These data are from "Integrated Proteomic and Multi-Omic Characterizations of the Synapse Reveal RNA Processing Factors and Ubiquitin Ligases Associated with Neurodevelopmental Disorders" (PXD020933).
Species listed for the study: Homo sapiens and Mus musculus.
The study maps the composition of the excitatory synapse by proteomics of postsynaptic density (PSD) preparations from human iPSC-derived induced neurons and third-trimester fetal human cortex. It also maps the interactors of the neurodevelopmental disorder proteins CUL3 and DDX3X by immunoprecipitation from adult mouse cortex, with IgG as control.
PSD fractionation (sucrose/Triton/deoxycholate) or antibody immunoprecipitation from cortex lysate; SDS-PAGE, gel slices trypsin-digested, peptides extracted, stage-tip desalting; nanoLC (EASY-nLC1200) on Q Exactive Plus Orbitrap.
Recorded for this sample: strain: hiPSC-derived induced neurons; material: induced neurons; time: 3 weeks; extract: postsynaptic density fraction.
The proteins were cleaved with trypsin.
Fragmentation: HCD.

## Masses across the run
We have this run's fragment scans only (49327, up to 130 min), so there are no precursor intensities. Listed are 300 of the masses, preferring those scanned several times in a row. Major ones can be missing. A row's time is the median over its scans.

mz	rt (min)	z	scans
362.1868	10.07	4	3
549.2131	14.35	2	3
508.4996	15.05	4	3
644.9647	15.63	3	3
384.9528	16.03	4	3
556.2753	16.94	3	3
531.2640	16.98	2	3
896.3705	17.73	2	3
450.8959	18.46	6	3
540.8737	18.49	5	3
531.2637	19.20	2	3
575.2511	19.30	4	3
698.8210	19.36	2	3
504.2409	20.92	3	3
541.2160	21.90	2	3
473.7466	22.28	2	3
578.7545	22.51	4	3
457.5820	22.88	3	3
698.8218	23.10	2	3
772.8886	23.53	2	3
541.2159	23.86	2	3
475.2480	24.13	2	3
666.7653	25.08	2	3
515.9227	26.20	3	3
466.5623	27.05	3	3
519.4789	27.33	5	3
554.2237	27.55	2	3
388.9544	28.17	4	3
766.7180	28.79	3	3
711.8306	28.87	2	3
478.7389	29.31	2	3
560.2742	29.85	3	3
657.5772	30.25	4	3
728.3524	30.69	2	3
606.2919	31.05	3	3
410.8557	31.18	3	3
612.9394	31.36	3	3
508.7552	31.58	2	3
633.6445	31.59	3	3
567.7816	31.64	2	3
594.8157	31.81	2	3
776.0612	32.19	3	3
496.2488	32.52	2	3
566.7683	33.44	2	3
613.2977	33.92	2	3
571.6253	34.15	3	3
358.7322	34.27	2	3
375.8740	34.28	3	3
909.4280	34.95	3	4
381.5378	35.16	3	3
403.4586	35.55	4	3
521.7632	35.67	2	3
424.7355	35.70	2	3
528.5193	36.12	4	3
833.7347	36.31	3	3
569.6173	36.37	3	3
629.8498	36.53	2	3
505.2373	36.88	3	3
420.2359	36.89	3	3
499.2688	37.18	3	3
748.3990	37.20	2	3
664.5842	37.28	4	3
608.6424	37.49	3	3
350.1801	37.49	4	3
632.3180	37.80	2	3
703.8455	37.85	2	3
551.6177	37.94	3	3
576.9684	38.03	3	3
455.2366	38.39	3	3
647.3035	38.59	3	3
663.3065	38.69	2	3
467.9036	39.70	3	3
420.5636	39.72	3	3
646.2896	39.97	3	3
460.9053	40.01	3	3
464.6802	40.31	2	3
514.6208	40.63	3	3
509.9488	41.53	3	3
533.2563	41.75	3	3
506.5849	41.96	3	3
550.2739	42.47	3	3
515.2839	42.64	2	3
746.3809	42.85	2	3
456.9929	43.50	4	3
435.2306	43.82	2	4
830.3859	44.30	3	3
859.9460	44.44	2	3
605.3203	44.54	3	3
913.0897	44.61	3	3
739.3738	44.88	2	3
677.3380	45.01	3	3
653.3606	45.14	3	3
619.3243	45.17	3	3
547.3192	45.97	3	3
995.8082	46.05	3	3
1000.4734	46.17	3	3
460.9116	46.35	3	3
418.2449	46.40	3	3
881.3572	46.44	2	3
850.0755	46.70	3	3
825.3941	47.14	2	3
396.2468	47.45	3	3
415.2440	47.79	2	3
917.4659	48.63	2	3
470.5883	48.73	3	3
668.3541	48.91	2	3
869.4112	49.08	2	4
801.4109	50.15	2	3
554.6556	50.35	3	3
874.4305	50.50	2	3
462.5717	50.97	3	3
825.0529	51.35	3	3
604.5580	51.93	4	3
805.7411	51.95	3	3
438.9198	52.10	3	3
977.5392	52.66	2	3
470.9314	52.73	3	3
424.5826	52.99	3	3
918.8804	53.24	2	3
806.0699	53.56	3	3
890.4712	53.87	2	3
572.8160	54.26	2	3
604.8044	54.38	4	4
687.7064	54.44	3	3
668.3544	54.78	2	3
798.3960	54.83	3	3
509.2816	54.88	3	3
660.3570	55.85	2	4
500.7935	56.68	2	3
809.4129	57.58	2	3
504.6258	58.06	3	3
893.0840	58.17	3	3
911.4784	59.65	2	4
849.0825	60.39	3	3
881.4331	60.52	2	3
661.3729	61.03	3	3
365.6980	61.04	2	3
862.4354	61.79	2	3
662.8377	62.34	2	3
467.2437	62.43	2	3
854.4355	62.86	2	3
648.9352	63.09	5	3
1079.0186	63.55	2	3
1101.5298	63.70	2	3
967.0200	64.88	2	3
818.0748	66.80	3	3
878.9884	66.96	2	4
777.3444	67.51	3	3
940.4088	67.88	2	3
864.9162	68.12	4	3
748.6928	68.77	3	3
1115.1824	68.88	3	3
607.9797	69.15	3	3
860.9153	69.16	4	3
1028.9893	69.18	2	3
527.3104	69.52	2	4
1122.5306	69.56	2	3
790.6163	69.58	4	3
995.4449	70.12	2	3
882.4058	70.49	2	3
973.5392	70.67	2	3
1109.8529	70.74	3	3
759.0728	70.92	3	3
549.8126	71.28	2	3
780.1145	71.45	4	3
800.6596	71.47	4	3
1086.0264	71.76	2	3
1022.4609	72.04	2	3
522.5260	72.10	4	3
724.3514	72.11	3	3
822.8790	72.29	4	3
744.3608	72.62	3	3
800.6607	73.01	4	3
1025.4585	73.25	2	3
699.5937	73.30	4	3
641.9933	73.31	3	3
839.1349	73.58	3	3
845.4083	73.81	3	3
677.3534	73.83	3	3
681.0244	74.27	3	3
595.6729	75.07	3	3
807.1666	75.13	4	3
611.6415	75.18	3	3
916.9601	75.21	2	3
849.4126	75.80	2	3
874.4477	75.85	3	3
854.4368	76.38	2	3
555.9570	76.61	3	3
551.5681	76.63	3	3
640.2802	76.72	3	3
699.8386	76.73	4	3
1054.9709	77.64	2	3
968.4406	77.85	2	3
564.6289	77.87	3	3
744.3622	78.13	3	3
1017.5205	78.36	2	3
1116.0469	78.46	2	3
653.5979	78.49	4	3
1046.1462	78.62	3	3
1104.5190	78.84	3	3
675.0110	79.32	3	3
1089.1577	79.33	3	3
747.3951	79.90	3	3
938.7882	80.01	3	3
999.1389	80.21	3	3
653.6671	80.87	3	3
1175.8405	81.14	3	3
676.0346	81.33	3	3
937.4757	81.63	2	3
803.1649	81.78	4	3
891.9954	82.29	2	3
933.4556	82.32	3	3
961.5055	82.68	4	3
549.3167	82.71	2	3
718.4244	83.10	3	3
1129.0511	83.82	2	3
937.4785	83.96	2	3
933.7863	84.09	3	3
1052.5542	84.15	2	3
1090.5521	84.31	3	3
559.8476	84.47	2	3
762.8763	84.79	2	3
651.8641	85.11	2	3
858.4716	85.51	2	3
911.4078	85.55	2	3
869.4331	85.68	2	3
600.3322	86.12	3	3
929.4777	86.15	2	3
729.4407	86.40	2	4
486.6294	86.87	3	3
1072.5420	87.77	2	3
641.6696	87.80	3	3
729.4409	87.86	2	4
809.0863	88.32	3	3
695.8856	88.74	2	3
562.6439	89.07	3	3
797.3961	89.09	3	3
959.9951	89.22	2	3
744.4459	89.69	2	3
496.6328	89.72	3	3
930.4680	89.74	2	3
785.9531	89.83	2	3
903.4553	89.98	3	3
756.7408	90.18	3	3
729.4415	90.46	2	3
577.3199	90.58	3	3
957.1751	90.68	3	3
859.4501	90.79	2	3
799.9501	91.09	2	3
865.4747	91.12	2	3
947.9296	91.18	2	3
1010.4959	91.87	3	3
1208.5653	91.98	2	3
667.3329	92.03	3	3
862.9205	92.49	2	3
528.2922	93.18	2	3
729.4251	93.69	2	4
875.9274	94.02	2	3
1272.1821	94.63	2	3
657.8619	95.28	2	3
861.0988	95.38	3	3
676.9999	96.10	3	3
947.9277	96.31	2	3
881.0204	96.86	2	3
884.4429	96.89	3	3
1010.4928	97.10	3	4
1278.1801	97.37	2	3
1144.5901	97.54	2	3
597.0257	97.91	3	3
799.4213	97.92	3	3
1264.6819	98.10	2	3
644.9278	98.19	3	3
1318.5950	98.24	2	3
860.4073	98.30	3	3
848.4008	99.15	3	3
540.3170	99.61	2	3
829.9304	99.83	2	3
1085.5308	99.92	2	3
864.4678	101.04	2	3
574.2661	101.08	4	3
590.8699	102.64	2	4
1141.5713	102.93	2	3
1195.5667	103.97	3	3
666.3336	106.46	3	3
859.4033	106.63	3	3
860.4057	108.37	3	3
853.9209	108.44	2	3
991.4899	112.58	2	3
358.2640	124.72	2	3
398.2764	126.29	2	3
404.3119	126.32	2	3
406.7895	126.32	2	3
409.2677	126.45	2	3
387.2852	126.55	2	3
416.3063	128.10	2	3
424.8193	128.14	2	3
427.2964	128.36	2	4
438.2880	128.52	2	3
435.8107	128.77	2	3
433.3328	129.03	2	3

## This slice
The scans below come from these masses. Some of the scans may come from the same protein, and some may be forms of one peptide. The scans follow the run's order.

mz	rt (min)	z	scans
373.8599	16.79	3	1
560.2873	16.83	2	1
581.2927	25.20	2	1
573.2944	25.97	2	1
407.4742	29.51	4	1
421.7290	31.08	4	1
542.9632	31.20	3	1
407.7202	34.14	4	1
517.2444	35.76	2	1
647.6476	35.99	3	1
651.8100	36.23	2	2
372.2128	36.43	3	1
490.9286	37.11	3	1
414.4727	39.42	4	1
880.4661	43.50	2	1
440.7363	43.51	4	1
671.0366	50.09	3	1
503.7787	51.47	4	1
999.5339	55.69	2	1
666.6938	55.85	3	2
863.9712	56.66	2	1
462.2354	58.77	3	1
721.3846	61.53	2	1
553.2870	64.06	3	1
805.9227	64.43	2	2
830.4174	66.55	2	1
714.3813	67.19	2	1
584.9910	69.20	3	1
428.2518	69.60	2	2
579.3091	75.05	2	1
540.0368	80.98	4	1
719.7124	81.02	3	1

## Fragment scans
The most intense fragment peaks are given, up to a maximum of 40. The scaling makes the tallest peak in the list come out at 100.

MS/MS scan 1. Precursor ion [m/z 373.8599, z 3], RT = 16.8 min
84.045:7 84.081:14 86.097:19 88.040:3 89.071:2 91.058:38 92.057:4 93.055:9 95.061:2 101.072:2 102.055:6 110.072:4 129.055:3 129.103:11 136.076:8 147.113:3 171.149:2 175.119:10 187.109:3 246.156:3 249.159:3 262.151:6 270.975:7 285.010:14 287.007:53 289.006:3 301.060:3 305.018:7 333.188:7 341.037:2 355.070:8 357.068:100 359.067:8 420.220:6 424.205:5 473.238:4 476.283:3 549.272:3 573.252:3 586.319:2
Peptide matches:
- KDVDDATLSR - fairly high, 90%
Peak annotations: [(175.119, "y1"), (262.151, "y2"), (476.283, "y4"), (573.252, "b5"), (84.081, "Imm-K-NH3"), (86.097, "Imm-L/I"), (88.040, "Imm-D")]

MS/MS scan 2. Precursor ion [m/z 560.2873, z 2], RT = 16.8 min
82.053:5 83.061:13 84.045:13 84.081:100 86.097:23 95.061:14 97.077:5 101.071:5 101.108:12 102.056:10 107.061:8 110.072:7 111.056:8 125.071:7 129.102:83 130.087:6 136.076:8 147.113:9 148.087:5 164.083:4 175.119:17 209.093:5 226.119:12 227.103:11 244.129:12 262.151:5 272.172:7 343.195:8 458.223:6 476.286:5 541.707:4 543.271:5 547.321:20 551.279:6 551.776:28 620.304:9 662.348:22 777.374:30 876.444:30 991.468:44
The same neutral mass as scan 1, at another charge and at about the same time. Recurring here: scan 1's y1, y2 and y4.
Peptide matches:
- KDVDDATLSR - high, 99%
Peak annotations: [(175.119, "y1"), (262.151, "y2"), (476.286, "y4"), (547.321, "y5"), (662.348, "y6"), (777.374, "y7"), (876.444, "y8"), (991.468, "y9"), (244.129, "b2"), (343.195, "b3"), (458.223, "b4"), (226.119, "b2-H2O"), (227.103, "b2-NH3"), (101.108, "a1"), (551.279, "p-H2O++"), (551.776, "p-NH3++"), (84.081, "Imm-K-NH3"), (86.097, "Imm-L/I")]

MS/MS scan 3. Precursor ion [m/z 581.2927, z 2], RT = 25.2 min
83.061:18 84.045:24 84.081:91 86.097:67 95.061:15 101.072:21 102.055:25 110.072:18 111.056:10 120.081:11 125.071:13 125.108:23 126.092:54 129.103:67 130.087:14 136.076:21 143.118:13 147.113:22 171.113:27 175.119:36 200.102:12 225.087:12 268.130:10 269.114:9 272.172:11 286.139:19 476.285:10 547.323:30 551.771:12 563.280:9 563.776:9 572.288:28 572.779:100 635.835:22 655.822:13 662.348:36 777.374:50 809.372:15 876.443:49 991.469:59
Relative to scan 2, the neutral mass is about 42.01 Da heavier. Recurring here: that scan's y1, y4, y5, y6, y7, y8 and y9. Moved by the same mass: scan 2's b2 to 286.139.
Peptide matches:
- [+42.0106]-KDVDDATLSR - fairly high, 90%
Peak annotations: [(175.119, "y1"), (476.285, "y4"), (547.323, "y5"), (662.348, "y6"), (777.374, "y7"), (876.443, "y8"), (991.469, "y9"), (171.113, "b1"), (286.139, "b2"), (268.130, "b2-H2O"), (269.114, "b2-NH3"), (143.118, "a1"), (572.288, "p-H2O++"), (572.779, "p-NH3++"), (84.081, "Imm-K-NH3"), (86.097, "Imm-L/I")]

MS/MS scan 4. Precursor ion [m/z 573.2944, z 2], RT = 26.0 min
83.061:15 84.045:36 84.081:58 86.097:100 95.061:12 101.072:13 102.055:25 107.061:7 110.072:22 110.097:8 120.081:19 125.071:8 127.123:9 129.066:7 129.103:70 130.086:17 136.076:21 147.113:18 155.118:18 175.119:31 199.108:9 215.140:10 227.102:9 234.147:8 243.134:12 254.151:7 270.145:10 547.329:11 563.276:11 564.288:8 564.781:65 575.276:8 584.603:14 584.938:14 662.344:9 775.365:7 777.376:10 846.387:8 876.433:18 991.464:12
Compared with scan 2, this peptide measures about 26.01 Da heavier. Recurring here: scan 2's y1, y5, y6, y7, y8 and y9. Shifted by that mass: scan 2's b2 to 270.145.
Peptide matches:
- [+26.0157]-KDVDDATLSR - medium, 80%
Peak annotations: [(175.119, "y1"), (547.329, "y5"), (662.344, "y6"), (777.376, "y7"), (876.433, "y8"), (991.464, "y9"), (155.118, "b1"), (270.145, "b2"), (127.123, "a1"), (564.288, "p-H2O++"), (564.781, "p-NH3++"), (84.081, "Imm-K-NH3"), (86.097, "Imm-L/I")]

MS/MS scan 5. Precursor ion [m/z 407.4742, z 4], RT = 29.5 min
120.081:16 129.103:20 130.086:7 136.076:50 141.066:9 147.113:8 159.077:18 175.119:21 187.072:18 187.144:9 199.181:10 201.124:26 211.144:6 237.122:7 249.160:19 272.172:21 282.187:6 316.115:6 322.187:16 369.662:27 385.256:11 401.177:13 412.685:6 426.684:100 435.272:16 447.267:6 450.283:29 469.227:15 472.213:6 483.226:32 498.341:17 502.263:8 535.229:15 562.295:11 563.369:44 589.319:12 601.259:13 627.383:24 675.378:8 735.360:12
Peptide matches:
- REDAEHNLVLFRK - high, 99%
Peak annotations: [(147.113, "y1"), (450.283, "y3"), (563.369, "y4"), (282.187, "y4++"), (401.177, "b3"), (472.213, "b4"), (601.259, "b5"), (369.662, "b6++"), (426.684, "b7++"), (483.226, "b8++"), (129.103, "y1-H2O"), (130.086, "y1-NH3"), (159.077, "internal-DA-CO"), (187.072, "internal-DA"), (316.115, "internal-EDA"), (120.081, "Imm-F")]

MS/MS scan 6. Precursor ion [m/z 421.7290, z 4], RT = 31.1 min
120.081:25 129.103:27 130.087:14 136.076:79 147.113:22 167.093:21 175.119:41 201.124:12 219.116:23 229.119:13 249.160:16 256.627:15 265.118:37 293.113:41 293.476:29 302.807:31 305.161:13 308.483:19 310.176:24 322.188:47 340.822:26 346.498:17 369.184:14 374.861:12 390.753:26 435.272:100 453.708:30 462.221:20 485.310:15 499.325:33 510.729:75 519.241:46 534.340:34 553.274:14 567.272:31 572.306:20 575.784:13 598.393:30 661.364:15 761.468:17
Peptide matches:
- KREDAEH[+57.0215]NLVLFR - low, 60%
- K[+57.0215]REDAEHNLVLFR - very low, 5%
Positional isomers that this scan does not fully resolve.
Peak annotations under the best match: [(175.119, "y1"), (322.188, "y2"), (435.272, "y3"), (534.340, "y4"), (761.468, "y6"), (462.221, "b7++"), (308.483, "b7+++"), (519.241, "b8++"), (346.498, "b8+++"), (575.784, "b9++"), (305.161, "y2-NH3"), (256.627, "b4-NH3++"), (453.708, "b7-NH3++"), (510.729, "b8-NH3++"), (567.272, "b9-NH3++"), (120.081, "Imm-F")]

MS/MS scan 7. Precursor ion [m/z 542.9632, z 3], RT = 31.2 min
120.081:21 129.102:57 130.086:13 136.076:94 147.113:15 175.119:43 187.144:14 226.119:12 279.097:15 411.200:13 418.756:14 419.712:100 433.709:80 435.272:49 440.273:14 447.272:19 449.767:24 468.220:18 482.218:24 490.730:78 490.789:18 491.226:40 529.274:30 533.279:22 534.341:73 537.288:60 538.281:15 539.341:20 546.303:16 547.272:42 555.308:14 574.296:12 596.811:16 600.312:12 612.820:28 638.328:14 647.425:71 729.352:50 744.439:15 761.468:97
Peptide matches:
- KREDAEHNLVLFR - high, 99%
Peak annotations: [(175.119, "y1"), (435.272, "y3"), (534.341, "y4"), (647.425, "y5"), (761.468, "y6"), (449.767, "y7++"), (529.274, "b4"), (600.312, "b5"), (729.352, "b6"), (433.709, "b7++"), (490.730, "b8++"), (547.272, "b9++"), (596.811, "b10++"), (744.439, "y6-NH3"), (482.218, "b8-NH3++"), (537.288, "p-NH3+++"), (120.081, "Imm-F")]

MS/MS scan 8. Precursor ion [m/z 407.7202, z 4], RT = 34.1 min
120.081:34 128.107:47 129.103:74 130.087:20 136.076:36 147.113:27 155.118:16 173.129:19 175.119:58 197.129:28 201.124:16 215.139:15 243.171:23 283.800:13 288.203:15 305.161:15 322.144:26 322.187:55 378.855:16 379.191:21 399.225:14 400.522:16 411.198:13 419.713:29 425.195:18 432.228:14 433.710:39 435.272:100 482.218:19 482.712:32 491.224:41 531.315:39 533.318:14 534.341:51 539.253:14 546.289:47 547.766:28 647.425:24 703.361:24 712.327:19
Compared with scan 7, this peptide measures about 0.98 Da heavier. The peaks in common include that scan's b7++, y1, y3, y4 and y5. Shifted by that mass, divided by the ion's charge: scan 7's b8++ to 491.224, b9++ to 547.766.
Peptide matches:
- KREDAEHN[+0.9840]LVLFR - high, 98%
Peak annotations: [(175.119, "y1"), (322.187, "y2"), (435.272, "y3"), (534.341, "y4"), (647.425, "y5"), (433.710, "b7++"), (491.224, "b8++"), (547.766, "b9++"), (305.161, "y2-NH3"), (712.327, "b6-NH3"), (425.195, "b7-NH3++"), (482.218, "b8-H2O++"), (482.712, "b8-NH3++"), (539.253, "b9-NH3++"), (120.081, "Imm-F")]

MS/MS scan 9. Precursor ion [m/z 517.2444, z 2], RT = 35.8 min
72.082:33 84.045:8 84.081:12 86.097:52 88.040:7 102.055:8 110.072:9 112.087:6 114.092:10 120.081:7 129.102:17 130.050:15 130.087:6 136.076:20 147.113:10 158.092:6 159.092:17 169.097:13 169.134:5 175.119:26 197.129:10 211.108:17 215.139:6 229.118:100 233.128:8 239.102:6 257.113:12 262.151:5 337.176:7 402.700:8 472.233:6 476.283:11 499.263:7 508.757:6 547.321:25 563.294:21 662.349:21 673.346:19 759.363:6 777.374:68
Against scan 3, this peptide measures about 128.10 Da lighter. Recurring here: that scan's y1, y4, y5, y6 and y7.
Peptide matches:
- [+42.0106]-DVDDATLSR - medium, 65%
Peak annotations: [(175.119, "y1"), (262.151, "y2"), (476.283, "y4"), (547.321, "y5"), (662.349, "y6"), (777.374, "y7"), (257.113, "b2"), (158.092, "y1-NH3"), (759.363, "y7-H2O"), (239.102, "b2-H2O"), (130.050, "a1"), (229.118, "a2"), (197.129, "internal-TL-H2O"), (215.139, "internal-TL"), (72.082, "Imm-V"), (86.097, "Imm-L/I"), (88.040, "Imm-D"), (112.087, "Imm-R-NH3")]

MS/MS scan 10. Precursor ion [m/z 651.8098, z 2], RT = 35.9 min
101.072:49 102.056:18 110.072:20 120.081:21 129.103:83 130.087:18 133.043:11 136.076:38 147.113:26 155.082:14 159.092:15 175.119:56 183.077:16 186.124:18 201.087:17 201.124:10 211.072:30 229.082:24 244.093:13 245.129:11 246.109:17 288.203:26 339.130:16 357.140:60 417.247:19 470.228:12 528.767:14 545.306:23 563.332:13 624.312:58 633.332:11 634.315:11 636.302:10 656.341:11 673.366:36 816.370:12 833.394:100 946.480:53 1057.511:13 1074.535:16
Peptide matches:
- [+42.0106]-ADQLC[+57.0215]QQELR - fairly high, 85%
Peak annotations: [(175.119, "y1"), (288.203, "y2"), (417.247, "y3"), (545.306, "y4"), (673.366, "y5"), (833.394, "y6"), (946.480, "y7"), (1074.535, "y8"), (229.082, "b2"), (357.140, "b3"), (470.228, "b4"), (656.341, "y5-NH3"), (816.370, "y6-NH3"), (1057.511, "y8-NH3"), (528.767, "y8-H2O++"), (211.072, "b2-H2O"), (339.130, "b3-H2O"), (201.087, "a2"), (244.093, "internal-DQ"), (101.072, "Imm-Q"), (102.056, "Imm-E"), (133.043, "Imm-C(cam)")]

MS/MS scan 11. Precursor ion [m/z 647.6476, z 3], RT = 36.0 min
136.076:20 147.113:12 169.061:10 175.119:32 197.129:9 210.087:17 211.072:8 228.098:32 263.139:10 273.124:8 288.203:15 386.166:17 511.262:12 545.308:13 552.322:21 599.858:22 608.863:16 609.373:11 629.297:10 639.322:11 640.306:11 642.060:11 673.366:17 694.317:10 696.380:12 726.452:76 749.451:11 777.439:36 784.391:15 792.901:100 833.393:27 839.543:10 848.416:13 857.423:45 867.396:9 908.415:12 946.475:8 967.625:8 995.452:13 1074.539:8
Compared with scan 10, this peptide measures about 638.32 Da heavier. Recurring here: scan 10's y1, y2, y4, y5, y6, y7 and y8. Moved by the same mass: that scan's b2 to 867.396 (b8 here), b3 to 995.452 (b9 here).
Peptide matches:
- [+42.0106]-GQEPARADQLC[+57.0215]QQELR - medium, 80%
Peak annotations: [(175.119, "y1"), (288.203, "y2"), (545.308, "y4"), (673.366, "y5"), (833.393, "y6"), (946.475, "y7"), (1074.539, "y8"), (792.901, "y13++"), (857.423, "y14++"), (228.098, "b2"), (867.396, "b8"), (995.452, "b9"), (784.391, "y13-NH3++"), (848.416, "y14-H2O++"), (210.087, "b2-H2O"), (211.072, "b2-NH3"), (386.166, "internal-QQE"), (511.262, "internal-PARAD"), (639.322, "internal-PARADQ")]

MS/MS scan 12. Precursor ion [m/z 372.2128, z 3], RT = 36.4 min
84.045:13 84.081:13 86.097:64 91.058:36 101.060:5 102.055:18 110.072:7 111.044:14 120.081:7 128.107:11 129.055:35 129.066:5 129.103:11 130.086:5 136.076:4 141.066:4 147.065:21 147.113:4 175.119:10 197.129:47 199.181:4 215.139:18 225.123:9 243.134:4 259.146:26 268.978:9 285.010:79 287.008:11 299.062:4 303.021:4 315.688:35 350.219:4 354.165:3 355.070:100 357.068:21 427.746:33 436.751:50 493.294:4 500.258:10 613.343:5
Peptide matches:
- ELELLGRER - high, 99%
Peak annotations: [(175.119, "y1"), (259.146, "y4++"), (315.688, "y5++"), (436.751, "y7++"), (493.294, "y8++"), (243.134, "b2"), (500.258, "y4-NH3"), (613.343, "y5-NH3"), (427.746, "y7-H2O++"), (225.123, "b2-H2O"), (354.165, "b3-H2O"), (102.055, "a1"), (215.139, "a2"), (84.045, "Imm-E-H2O"), (86.097, "Imm-L/I")]

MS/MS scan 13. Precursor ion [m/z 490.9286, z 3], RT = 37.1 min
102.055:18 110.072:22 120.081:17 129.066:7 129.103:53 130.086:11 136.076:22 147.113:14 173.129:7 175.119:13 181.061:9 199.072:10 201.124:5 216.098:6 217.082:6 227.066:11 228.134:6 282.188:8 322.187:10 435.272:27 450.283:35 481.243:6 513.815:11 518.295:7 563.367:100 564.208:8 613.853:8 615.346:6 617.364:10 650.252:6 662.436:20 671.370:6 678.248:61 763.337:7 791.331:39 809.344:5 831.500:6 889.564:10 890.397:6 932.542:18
Against scan 5, the neutral mass is about 156.10 Da lighter. The peaks in common include that scan's y1, y3, y4 and y4++.
Peptide matches:
- EDAEHNLVLFRK - high, 99%
Peak annotations: [(147.113, "y1"), (450.283, "y3"), (563.367, "y4"), (282.188, "y4++"), (662.436, "y5"), (889.564, "y7"), (513.815, "y8++"), (613.853, "y10++"), (671.370, "y11++"), (809.344, "b7"), (129.103, "y1-H2O"), (130.086, "y1-NH3"), (227.066, "b2-H2O"), (564.208, "b5-H2O"), (678.248, "b6-H2O"), (791.331, "b7-H2O"), (890.397, "b8-H2O"), (102.055, "a1"), (217.082, "a2"), (228.134, "internal-NL"), (110.072, "Imm-H"), (120.081, "Imm-F")]

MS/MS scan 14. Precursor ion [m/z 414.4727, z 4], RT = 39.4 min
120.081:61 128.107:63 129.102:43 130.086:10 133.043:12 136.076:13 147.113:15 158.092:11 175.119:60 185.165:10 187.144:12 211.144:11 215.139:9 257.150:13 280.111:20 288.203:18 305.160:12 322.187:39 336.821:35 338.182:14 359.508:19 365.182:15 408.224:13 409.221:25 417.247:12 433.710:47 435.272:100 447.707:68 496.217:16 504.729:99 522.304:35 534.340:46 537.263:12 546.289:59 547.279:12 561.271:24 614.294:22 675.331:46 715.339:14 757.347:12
Peptide matches:
- [+27.9949]-KREDAEHNLVLFR - very low, 30%
Peak annotations: [(175.119, "y1"), (322.187, "y2"), (435.272, "y3"), (534.340, "y4"), (757.347, "b6"), (447.707, "b7++"), (504.729, "b8++"), (336.821, "b8+++"), (561.271, "b9++"), (158.092, "y1-NH3"), (305.160, "y2-NH3"), (496.217, "b8-NH3++"), (129.102, "a1"), (120.081, "Imm-F")]

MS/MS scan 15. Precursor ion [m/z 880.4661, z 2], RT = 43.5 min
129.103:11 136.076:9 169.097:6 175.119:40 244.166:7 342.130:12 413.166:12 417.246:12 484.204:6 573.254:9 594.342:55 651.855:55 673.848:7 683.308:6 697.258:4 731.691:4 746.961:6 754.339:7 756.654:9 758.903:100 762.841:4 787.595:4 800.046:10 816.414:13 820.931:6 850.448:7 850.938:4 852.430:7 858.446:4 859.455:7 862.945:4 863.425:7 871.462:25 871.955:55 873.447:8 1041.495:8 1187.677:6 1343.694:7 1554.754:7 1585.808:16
Peptide matches:
- KDVDDATLSRLELER - fairly high, 90%
Peak annotations: [(175.119, "y1"), (417.246, "y3"), (1187.677, "y10"), (594.342, "y10++"), (651.855, "y11++"), (758.903, "y13++"), (816.414, "y14++"), (573.254, "b5"), (1585.808, "b14"), (871.462, "p-H2O++"), (871.955, "p-NH3++")]

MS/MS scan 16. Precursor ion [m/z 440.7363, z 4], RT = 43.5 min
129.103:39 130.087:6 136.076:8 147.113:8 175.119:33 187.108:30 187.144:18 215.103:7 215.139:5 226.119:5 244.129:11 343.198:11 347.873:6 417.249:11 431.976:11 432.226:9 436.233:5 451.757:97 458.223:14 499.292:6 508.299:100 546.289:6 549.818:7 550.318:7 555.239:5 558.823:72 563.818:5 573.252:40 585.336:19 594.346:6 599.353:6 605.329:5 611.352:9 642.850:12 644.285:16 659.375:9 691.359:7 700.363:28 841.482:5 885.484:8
The same neutral mass as scan 15, in a different charge state and at about the same time. Shared peaks include that scan's b5, y1, y3 and y10++.
Peptide matches:
- KDVDDATLSRLELER - high, 99%
Peak annotations: [(175.119, "y1"), (417.249, "y3"), (546.289, "y4"), (659.375, "y5"), (451.757, "y7++"), (508.299, "y8++"), (558.823, "y9++"), (594.346, "y10++"), (244.129, "b2"), (343.198, "b3"), (458.223, "b4"), (573.252, "b5"), (644.285, "b6"), (885.484, "y7-NH3"), (499.292, "y8-H2O++"), (549.818, "y9-H2O++"), (585.336, "y10-H2O++"), (642.850, "y11-H2O++"), (700.363, "y12-H2O++"), (226.119, "b2-H2O"), (555.239, "b5-H2O"), (436.233, "p-H2O++++"), (187.108, "internal-DV-CO"), (187.144, "internal-TL-CO"), (215.103, "internal-DV"), (215.139, "internal-TL"), (550.318, "y9-H2O++ 13C")]

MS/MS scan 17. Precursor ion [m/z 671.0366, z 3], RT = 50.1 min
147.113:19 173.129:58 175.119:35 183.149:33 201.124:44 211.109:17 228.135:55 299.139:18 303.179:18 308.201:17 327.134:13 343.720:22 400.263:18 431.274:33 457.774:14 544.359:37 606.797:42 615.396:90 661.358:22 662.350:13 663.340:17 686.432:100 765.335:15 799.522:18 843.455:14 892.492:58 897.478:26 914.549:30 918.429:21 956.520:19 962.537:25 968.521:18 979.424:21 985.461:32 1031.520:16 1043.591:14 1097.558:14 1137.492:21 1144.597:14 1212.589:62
Peptide matches:
- VQVERDGLAEDLAALKQR - high, 99%
Peak annotations: [(175.119, "y1"), (303.179, "y2"), (431.274, "y3"), (544.359, "y4"), (615.396, "y5"), (308.201, "y5++"), (686.432, "y6"), (343.720, "y6++"), (799.522, "y7"), (400.263, "y7++"), (914.549, "y8"), (457.774, "y8++"), (1043.591, "y9"), (892.492, "y16++"), (956.520, "y17++"), (228.135, "b2"), (897.478, "b8"), (968.521, "b9"), (1097.558, "b10"), (1212.589, "b11"), (606.797, "b11++"), (663.340, "b12++"), (211.109, "b2-NH3")]

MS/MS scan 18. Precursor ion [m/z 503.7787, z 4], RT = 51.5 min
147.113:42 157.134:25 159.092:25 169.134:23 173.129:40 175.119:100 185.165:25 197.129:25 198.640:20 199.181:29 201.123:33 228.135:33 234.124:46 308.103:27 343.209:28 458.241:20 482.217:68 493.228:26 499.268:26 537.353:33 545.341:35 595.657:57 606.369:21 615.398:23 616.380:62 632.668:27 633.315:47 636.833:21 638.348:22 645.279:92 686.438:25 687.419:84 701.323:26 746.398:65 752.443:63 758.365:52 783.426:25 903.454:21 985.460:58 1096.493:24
Peptide matches:
- VQVERDGLAEDLAALKQ[+0.9840]R - low, 50%
Peak annotations: [(175.119, "y1"), (545.341, "y4"), (616.380, "y5"), (687.419, "y6"), (595.657, "y16+++"), (638.348, "y17+++"), (228.135, "b2"), (499.268, "p-H2O++++")]

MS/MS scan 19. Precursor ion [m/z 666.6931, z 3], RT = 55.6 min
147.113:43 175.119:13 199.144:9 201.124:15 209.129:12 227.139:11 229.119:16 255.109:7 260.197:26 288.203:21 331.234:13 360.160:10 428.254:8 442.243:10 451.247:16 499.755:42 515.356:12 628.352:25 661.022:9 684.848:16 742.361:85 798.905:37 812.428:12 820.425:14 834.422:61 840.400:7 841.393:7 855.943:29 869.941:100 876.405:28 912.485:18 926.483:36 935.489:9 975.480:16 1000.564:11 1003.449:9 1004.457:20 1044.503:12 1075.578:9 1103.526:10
Peptide matches:
- DRVQVERDGLAEDLAALK - fairly high, 90%
Peak annotations: [(147.113, "y1"), (260.197, "y2"), (331.234, "y3"), (515.356, "y5"), (1000.564, "y10"), (628.352, "y17+++"), (442.243, "b7++"), (499.755, "b8++"), (684.848, "b12++"), (742.361, "b13++"), (798.905, "b14++"), (834.422, "b15++"), (869.941, "b16++"), (926.483, "b17++"), (255.109, "b2-NH3"), (661.022, "p-NH3+++"), (201.124, "internal-VE-CO"), (229.119, "internal-VE")]

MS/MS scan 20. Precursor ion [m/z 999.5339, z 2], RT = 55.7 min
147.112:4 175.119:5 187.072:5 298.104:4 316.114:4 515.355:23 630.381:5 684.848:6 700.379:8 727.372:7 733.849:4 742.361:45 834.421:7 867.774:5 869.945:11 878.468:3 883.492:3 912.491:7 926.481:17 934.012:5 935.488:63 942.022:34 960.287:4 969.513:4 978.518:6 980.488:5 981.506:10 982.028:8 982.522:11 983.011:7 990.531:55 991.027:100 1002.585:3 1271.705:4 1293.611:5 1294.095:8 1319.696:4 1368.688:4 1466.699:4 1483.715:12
The same neutral mass as scan 19, in a different charge state and at about the same time. Shared peaks include scan 19's b12++, b13++, b15++, b16++, b17++, y1 and y5.
Peptide matches:
- DRVQVERDGLAEDLAALK - fairly high, 90%
Peak annotations: [(147.112, "y1"), (515.355, "y5"), (630.381, "y6"), (1271.705, "y12"), (942.022, "y17++"), (727.372, "b6"), (1368.688, "b12"), (684.848, "b12++"), (1483.715, "b13"), (742.361, "b13++"), (834.421, "b15++"), (869.945, "b16++"), (926.481, "b17++"), (980.488, "b8-H2O"), (1466.699, "b13-NH3"), (733.849, "b13-NH3++"), (990.531, "p-H2O++"), (991.027, "p-NH3++"), (298.104, "internal-AED-H2O"), (316.114, "internal-AED")]

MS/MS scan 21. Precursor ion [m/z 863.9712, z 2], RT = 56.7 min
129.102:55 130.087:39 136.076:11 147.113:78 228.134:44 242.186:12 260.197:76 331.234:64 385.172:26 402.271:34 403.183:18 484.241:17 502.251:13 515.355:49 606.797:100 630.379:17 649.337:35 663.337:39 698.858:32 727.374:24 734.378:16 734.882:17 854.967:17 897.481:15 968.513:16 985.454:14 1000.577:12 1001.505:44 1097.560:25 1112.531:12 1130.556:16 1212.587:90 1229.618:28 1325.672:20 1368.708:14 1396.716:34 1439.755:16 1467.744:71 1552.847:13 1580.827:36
Compared with scan 20, the neutral mass is about 271.13 Da lighter. The peaks in common include scan 20's y1, y5 and y6. Moved by the same mass, divided by the ion's charge: that scan's b12 to 1097.560 (b10 here), b13 to 1212.587 (b11 here), b13++ to 606.797 (b11++ here), b15++ to 698.858 (b13++ here), b16++ to 734.378 (b14++ here).
Peptide matches:
- VQVERDGLAEDLAALK - high, 99%
Peak annotations: [(147.113, "y1"), (260.197, "y2"), (331.234, "y3"), (402.271, "y4"), (515.355, "y5"), (630.379, "y6"), (1000.577, "y10"), (228.134, "b2"), (727.374, "b6"), (897.481, "b8"), (968.513, "b9"), (1097.560, "b10"), (1212.587, "b11"), (606.797, "b11++"), (1325.672, "b12"), (663.337, "b12++"), (1396.716, "b13"), (698.858, "b13++"), (1467.744, "b14"), (734.378, "b14++"), (1580.827, "b15"), (129.102, "y1-H2O"), (130.087, "y1-NH3"), (242.186, "y2-H2O"), (1368.708, "a13"), (1439.755, "a14"), (854.967, "p-H2O++"), (734.882, "b14++ 13C")]

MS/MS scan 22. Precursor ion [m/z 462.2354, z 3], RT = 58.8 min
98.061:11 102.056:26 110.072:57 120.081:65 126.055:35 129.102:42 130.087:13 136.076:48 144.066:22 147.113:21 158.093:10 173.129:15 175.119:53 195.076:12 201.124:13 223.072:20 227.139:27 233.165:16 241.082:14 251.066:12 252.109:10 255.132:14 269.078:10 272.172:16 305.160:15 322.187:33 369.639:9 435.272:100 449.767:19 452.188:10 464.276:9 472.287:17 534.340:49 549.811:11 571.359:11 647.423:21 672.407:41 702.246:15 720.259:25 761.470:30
Compared with scan 7, this peptide measures about 242.18 Da lighter. Recurring here: that scan's y1, y3, y4, y5, y6 and y7++. Shifted by that mass, divided by the ion's charge: scan 7's b8++ to 369.639 (b6++ here).
Peptide matches:
- [+42.0106]-EDAEHNLVLFR - fairly high, 85%
Peak annotations: [(175.119, "y1"), (322.187, "y2"), (435.272, "y3"), (534.340, "y4"), (647.423, "y5"), (761.470, "y6"), (449.767, "y7++"), (549.811, "y9++"), (369.639, "b6++"), (158.093, "y1-NH3"), (305.160, "y2-NH3"), (269.078, "b2-H2O"), (720.259, "b6-H2O"), (144.066, "a1"), (252.109, "internal-HN"), (452.188, "internal-AEHN"), (102.056, "Imm-E"), (110.072, "Imm-H"), (120.081, "Imm-F")]

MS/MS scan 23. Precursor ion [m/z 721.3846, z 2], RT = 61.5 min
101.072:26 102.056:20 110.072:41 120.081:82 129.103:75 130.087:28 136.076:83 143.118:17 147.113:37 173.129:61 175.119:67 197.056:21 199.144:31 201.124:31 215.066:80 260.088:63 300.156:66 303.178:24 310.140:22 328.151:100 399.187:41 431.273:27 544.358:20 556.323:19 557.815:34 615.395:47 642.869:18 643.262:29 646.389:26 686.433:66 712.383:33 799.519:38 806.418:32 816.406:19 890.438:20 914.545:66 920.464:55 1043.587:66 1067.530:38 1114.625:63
Against scan 17, the neutral mass is about 569.33 Da lighter. The peaks in common include that scan's y2, y3, y4, y5, y6, y7, y8 and y9. Moved by the same mass: that scan's b8 to 328.151 (b3 here), b9 to 399.187 (b4 here), b11 to 643.262 (b6 here).
Peptide matches:
- [+42.0106]-DGLAEDLAALKQR - fairly high, 90%
Peak annotations: [(175.119, "y1"), (303.178, "y2"), (431.273, "y3"), (544.358, "y4"), (615.395, "y5"), (686.433, "y6"), (799.519, "y7"), (914.545, "y8"), (1043.587, "y9"), (1114.625, "y10"), (557.815, "y10++"), (642.869, "y12++"), (215.066, "b2"), (328.151, "b3"), (399.187, "b4"), (643.262, "b6"), (197.056, "b2-H2O"), (310.140, "b3-H2O"), (300.156, "a3"), (712.383, "p-H2O++"), (101.072, "Imm-Q"), (102.056, "Imm-E")]

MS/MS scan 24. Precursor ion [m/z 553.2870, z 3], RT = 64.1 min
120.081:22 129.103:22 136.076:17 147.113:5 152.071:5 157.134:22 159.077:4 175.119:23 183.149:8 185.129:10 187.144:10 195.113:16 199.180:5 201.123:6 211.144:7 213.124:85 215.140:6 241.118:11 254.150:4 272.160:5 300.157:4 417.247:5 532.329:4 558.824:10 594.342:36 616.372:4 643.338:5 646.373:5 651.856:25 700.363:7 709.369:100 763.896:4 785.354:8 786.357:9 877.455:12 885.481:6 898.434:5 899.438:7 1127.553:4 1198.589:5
Peptide matches:
- [+26.0157]-DVDDATLSRLELER - very low, 30%
Peak annotations: [(175.119, "y1"), (417.247, "y3"), (558.824, "y9++"), (594.342, "y10++"), (651.856, "y11++"), (709.369, "y12++"), (241.118, "b2"), (885.481, "y7-NH3"), (643.338, "y11-NH3++"), (700.363, "y12-H2O++"), (213.124, "a2"), (187.144, "internal-TL-CO"), (201.123, "internal-LS"), (215.140, "internal-TL")]

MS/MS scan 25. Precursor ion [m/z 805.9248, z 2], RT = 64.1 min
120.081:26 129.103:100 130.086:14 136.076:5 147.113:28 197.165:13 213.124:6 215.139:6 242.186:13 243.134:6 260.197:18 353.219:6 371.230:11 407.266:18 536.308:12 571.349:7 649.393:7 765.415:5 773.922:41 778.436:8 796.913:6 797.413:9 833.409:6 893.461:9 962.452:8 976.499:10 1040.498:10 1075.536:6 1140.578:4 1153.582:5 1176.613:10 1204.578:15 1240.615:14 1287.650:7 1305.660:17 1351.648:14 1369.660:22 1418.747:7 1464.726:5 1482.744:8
Peptide matches:
- KIESLM[+15.9949]DEIEFLK - high, 99%
Peak annotations: [(147.113, "y1"), (260.197, "y2"), (407.266, "y3"), (536.308, "y4"), (649.393, "y5"), (778.436, "y6"), (893.461, "y7"), (1040.498, "y8"), (1153.582, "y9"), (1240.615, "y10"), (1369.660, "y11"), (1482.744, "y12"), (242.186, "b2"), (371.230, "b3"), (571.349, "b5"), (833.409, "b7"), (962.452, "b8"), (1075.536, "b9"), (1204.578, "b10"), (1351.648, "b11"), (1464.726, "b12"), (129.103, "y1-H2O"), (130.086, "y1-NH3"), (976.499, "y8-CH4SO"), (1176.613, "y10-CH4SO"), (1305.660, "y11-CH4SO"), (1418.747, "y12-CH4SO"), (353.219, "b3-H2O"), (1140.578, "b10-CH4SO"), (1287.650, "b11-CH4SO"), (773.922, "p-CH4SO++"), (796.913, "p-H2O++"), (797.413, "p-NH3++"), (215.139, "internal-IE-CO"), (243.134, "internal-IE"), (120.081, "Imm-F")]

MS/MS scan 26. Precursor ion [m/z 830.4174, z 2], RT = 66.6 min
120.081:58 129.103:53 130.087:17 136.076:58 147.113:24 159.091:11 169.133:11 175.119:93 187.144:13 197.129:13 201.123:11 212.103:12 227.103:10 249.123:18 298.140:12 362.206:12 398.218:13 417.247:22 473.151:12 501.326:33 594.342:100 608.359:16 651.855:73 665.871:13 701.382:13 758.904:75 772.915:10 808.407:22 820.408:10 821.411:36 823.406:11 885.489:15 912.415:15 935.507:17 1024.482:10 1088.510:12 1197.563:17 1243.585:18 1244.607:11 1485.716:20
Peptide matches: unassigned

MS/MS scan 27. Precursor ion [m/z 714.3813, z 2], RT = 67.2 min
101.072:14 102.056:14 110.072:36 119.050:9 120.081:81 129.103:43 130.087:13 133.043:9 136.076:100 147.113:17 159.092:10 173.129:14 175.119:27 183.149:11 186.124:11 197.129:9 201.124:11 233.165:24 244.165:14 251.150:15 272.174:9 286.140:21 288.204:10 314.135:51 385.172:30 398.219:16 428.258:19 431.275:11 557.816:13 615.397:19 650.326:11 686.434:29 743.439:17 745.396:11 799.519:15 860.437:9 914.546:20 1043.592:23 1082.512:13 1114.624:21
Compared with scan 23, the neutral mass is about 14.01 Da lighter. The peaks in common include that scan's y3, y5, y6, y7, y8, y9, y10 and y10++. Shifted by that mass: scan 23's b4 to 385.172.
Peptide matches:
- [+27.9949]-DGLAEDLAALKQR - medium, 80%
Peak annotations: [(175.119, "y1"), (431.275, "y3"), (615.397, "y5"), (686.434, "y6"), (799.519, "y7"), (914.546, "y8"), (1043.592, "y9"), (1114.624, "y10"), (557.816, "y10++"), (314.135, "b3"), (385.172, "b4"), (286.140, "a3"), (101.072, "Imm-Q"), (102.056, "Imm-E")]

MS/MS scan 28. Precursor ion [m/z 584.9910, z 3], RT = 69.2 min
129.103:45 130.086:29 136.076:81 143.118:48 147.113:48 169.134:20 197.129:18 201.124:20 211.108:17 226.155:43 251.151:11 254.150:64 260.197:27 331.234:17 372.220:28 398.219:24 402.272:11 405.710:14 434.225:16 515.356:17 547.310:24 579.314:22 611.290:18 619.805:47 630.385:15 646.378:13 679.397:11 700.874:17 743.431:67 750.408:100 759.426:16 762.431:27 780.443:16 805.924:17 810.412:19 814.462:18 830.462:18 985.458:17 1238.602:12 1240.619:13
Relative to scan 21, this peptide measures about 26.02 Da heavier. Shared peaks include that scan's y1, y2, y3, y4, y5 and y6. Moved by the same mass, divided by the ion's charge: scan 21's b2 to 254.150, b11 to 1238.602, b11++ to 619.805.
Peptide matches:
- [+26.0157]-VQVERDGLAEDLAALK - fairly high, 85%
Peak annotations: [(147.113, "y1"), (260.197, "y2"), (331.234, "y3"), (402.272, "y4"), (515.356, "y5"), (630.385, "y6"), (759.426, "y7"), (830.462, "y8"), (700.874, "y13++"), (750.408, "y14++"), (254.150, "b2"), (810.412, "b7"), (405.710, "b7++"), (1238.602, "b11"), (619.805, "b11++"), (129.103, "y1-H2O"), (130.086, "y1-NH3"), (805.924, "y15-NH3++"), (611.290, "b11-NH3++"), (226.155, "a2"), (579.314, "p-NH3+++")]

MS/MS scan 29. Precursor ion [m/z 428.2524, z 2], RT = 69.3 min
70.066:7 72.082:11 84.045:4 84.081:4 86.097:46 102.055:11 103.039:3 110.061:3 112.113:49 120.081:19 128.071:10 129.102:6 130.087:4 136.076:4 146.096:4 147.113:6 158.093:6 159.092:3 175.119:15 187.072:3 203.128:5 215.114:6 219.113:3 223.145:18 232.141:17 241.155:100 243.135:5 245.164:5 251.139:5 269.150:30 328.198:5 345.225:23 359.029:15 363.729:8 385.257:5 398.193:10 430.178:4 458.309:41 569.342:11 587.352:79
Peptide matches:
- [+26.0157]-ELELLGR - medium, 80%
Peak annotations: [(175.119, "y1"), (232.141, "y2"), (345.225, "y3"), (458.309, "y4"), (587.352, "y5"), (269.150, "b2"), (398.193, "b3"), (158.093, "y1-NH3"), (215.114, "y2-NH3"), (328.198, "y3-NH3"), (569.342, "y5-H2O"), (251.139, "b2-H2O"), (128.071, "a1"), (241.155, "a2"), (243.135, "internal-LE"), (84.045, "Imm-E-H2O"), (86.097, "Imm-L/I"), (102.055, "Imm-E")]

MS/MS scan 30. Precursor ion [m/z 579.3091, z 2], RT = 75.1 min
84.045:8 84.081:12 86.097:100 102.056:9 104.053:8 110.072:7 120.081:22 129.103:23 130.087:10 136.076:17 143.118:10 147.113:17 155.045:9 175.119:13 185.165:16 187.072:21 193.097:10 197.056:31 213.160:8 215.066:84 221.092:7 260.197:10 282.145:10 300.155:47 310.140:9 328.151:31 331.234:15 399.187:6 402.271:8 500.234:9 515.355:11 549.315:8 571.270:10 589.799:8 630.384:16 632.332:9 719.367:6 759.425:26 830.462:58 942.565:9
Relative to scan 23, this peptide measures about 284.15 Da lighter. Recurring here: that scan's b2, b3 and b4. Moved by the same mass: scan 23's y6 to 402.271 (y4 here), y7 to 515.355 (y5 here), y8 to 630.384 (y6 here), y9 to 759.425 (y7 here), y10 to 830.462 (y8 here).
Peptide matches:
- [+42.0106]-DGLAEDLAALK - medium, 75%
Peak annotations: [(147.113, "y1"), (260.197, "y2"), (331.234, "y3"), (402.271, "y4"), (515.355, "y5"), (630.384, "y6"), (759.425, "y7"), (830.462, "y8"), (215.066, "b2"), (328.151, "b3"), (399.187, "b4"), (129.103, "y1-H2O"), (130.087, "y1-NH3"), (197.056, "b2-H2O"), (310.140, "b3-H2O"), (187.072, "a2"), (300.155, "a3"), (84.045, "Imm-E-H2O"), (84.081, "Imm-K-NH3"), (86.097, "Imm-L/I"), (102.056, "Imm-E")]

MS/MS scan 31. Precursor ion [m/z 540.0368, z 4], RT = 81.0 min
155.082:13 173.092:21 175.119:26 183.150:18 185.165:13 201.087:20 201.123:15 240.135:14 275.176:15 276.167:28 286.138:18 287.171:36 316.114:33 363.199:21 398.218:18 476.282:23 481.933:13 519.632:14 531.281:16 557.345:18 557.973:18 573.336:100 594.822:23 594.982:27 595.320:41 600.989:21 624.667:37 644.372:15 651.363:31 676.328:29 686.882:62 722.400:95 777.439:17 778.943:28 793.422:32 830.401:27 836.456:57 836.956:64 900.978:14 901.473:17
Peptide matches:
- DGLAEDLAALKQRLEEETR - high, 99%
Peak annotations: [(175.119, "y1"), (276.167, "y2"), (594.822, "y9++"), (651.363, "y10++"), (686.882, "y11++"), (722.400, "y12++"), (481.933, "y12+++"), (778.943, "y13++"), (519.632, "y13+++"), (836.456, "y14++"), (557.973, "y14+++"), (900.978, "y15++"), (600.989, "y15+++"), (624.667, "y16+++"), (286.138, "b3"), (173.092, "internal-AE-CO"), (201.087, "internal-AE"), (316.114, "internal-AED"), (836.956, "y14++ 13C"), (901.473, "y15++ 13C")]

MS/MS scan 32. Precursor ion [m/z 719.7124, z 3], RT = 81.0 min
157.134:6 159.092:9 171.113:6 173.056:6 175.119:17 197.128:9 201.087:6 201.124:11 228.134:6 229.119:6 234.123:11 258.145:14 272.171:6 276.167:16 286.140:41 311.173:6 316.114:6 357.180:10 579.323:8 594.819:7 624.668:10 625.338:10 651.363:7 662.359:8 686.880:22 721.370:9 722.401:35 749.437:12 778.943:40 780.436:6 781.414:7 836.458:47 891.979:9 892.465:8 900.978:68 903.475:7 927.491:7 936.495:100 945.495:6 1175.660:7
Same neutral mass as scan 31, in a different charge state and at about the same time. Shared peaks include that scan's y9++, y10++, y11++, y12++, y13++, y14++, y15++ and y16+++.
Peptide matches:
- DGLAEDLAALKQRLEEETR - high, 99%
Peak annotations: [(175.119, "y1"), (276.167, "y2"), (594.819, "y9++"), (651.363, "y10++"), (686.880, "y11++"), (722.401, "y12++"), (778.943, "y13++"), (836.458, "y14++"), (900.978, "y15++"), (936.495, "y16++"), (624.668, "y16+++"), (662.359, "y17+++"), (173.056, "b2"), (286.140, "b3"), (357.180, "b4"), (891.979, "y15-H2O++"), (892.465, "y15-NH3++"), (927.491, "y16-H2O++"), (258.145, "a3"), (171.113, "internal-GL"), (201.087, "internal-AE"), (201.124, "internal-DL-CO"), (229.119, "internal-DL"), (316.114, "internal-AED")]

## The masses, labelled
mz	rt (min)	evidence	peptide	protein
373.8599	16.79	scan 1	KDVDDATLSR	PRPH
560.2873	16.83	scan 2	KDVDDATLSR	PRPH
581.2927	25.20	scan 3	[+42.0106]-KDVDDATLSR	PRPH
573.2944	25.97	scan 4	[+26.0157]-KDVDDATLSR (uncertain)	PRPH, if the peptide is right
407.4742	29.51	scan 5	REDAEHNLVLFRK	PRPH
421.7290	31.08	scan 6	KREDAEH[+57.0215]NLVLFR (uncertain)	PRPH, if the peptide is right
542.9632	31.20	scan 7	KREDAEHNLVLFR	PRPH
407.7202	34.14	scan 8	KREDAEHN[+0.9840]LVLFR	PRPH
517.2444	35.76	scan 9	[+42.0106]-DVDDATLSR (uncertain)	PRPH, if the peptide is right
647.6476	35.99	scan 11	[+42.0106]-GQEPARADQLC[+57.0215]QQELR (uncertain)	PRPH, if the peptide is right
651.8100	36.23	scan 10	[+42.0106]-ADQLC[+57.0215]QQELR	PRPH
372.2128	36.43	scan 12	ELELLGRER	PRPH
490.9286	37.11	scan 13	EDAEHNLVLFRK	PRPH
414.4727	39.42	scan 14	[+27.9949]-KREDAEHNLVLFR (only a guess)	PRPH, if the peptide is right
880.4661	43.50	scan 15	KDVDDATLSRLELER	PRPH
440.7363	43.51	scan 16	KDVDDATLSRLELER	PRPH
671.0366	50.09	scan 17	VQVERDGLAEDLAALKQR	PRPH
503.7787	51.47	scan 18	VQVERDGLAEDLAALKQ[+0.9840]R (only a guess)	PRPH, if the peptide is right
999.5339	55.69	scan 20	DRVQVERDGLAEDLAALK	PRPH
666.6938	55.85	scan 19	DRVQVERDGLAEDLAALK	PRPH
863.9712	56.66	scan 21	VQVERDGLAEDLAALK	PRPH
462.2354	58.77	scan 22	[+42.0106]-EDAEHNLVLFR	PRPH
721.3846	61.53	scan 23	[+42.0106]-DGLAEDLAALKQR	PRPH
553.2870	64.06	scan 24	[+26.0157]-DVDDATLSRLELER (only a guess)	PRPH, if the peptide is right
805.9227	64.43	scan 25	KIESLM[+15.9949]DEIEFLK	PRPH
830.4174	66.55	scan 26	not assigned	-
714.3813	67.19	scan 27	[+27.9949]-DGLAEDLAALKQR (uncertain)	PRPH, if the peptide is right
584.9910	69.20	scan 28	[+26.0157]-VQVERDGLAEDLAALK	PRPH
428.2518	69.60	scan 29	[+26.0157]-ELELLGR (uncertain)	PRPH, if the peptide is right
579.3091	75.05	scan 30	[+42.0106]-DGLAEDLAALK (uncertain)	PRPH, if the peptide is right
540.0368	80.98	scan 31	DGLAEDLAALKQRLEEETR	PRPH
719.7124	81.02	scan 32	DGLAEDLAALKQRLEEETR	PRPH

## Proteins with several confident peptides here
- Scans 1, 2, 3, 5, 7, 8, 10, 12, 13, 15, 16, 17, 19, 20, 21, 22, 23, 25, 28, 31 and 32: 14 peptides of Peripherin (PRPH, P41219). These scans cover residues 140-149 and 154-229 of its 470 residues. Scans 4, 6, 9, 11, 14, 18, 24, 27, 29 and 30 may belong here too.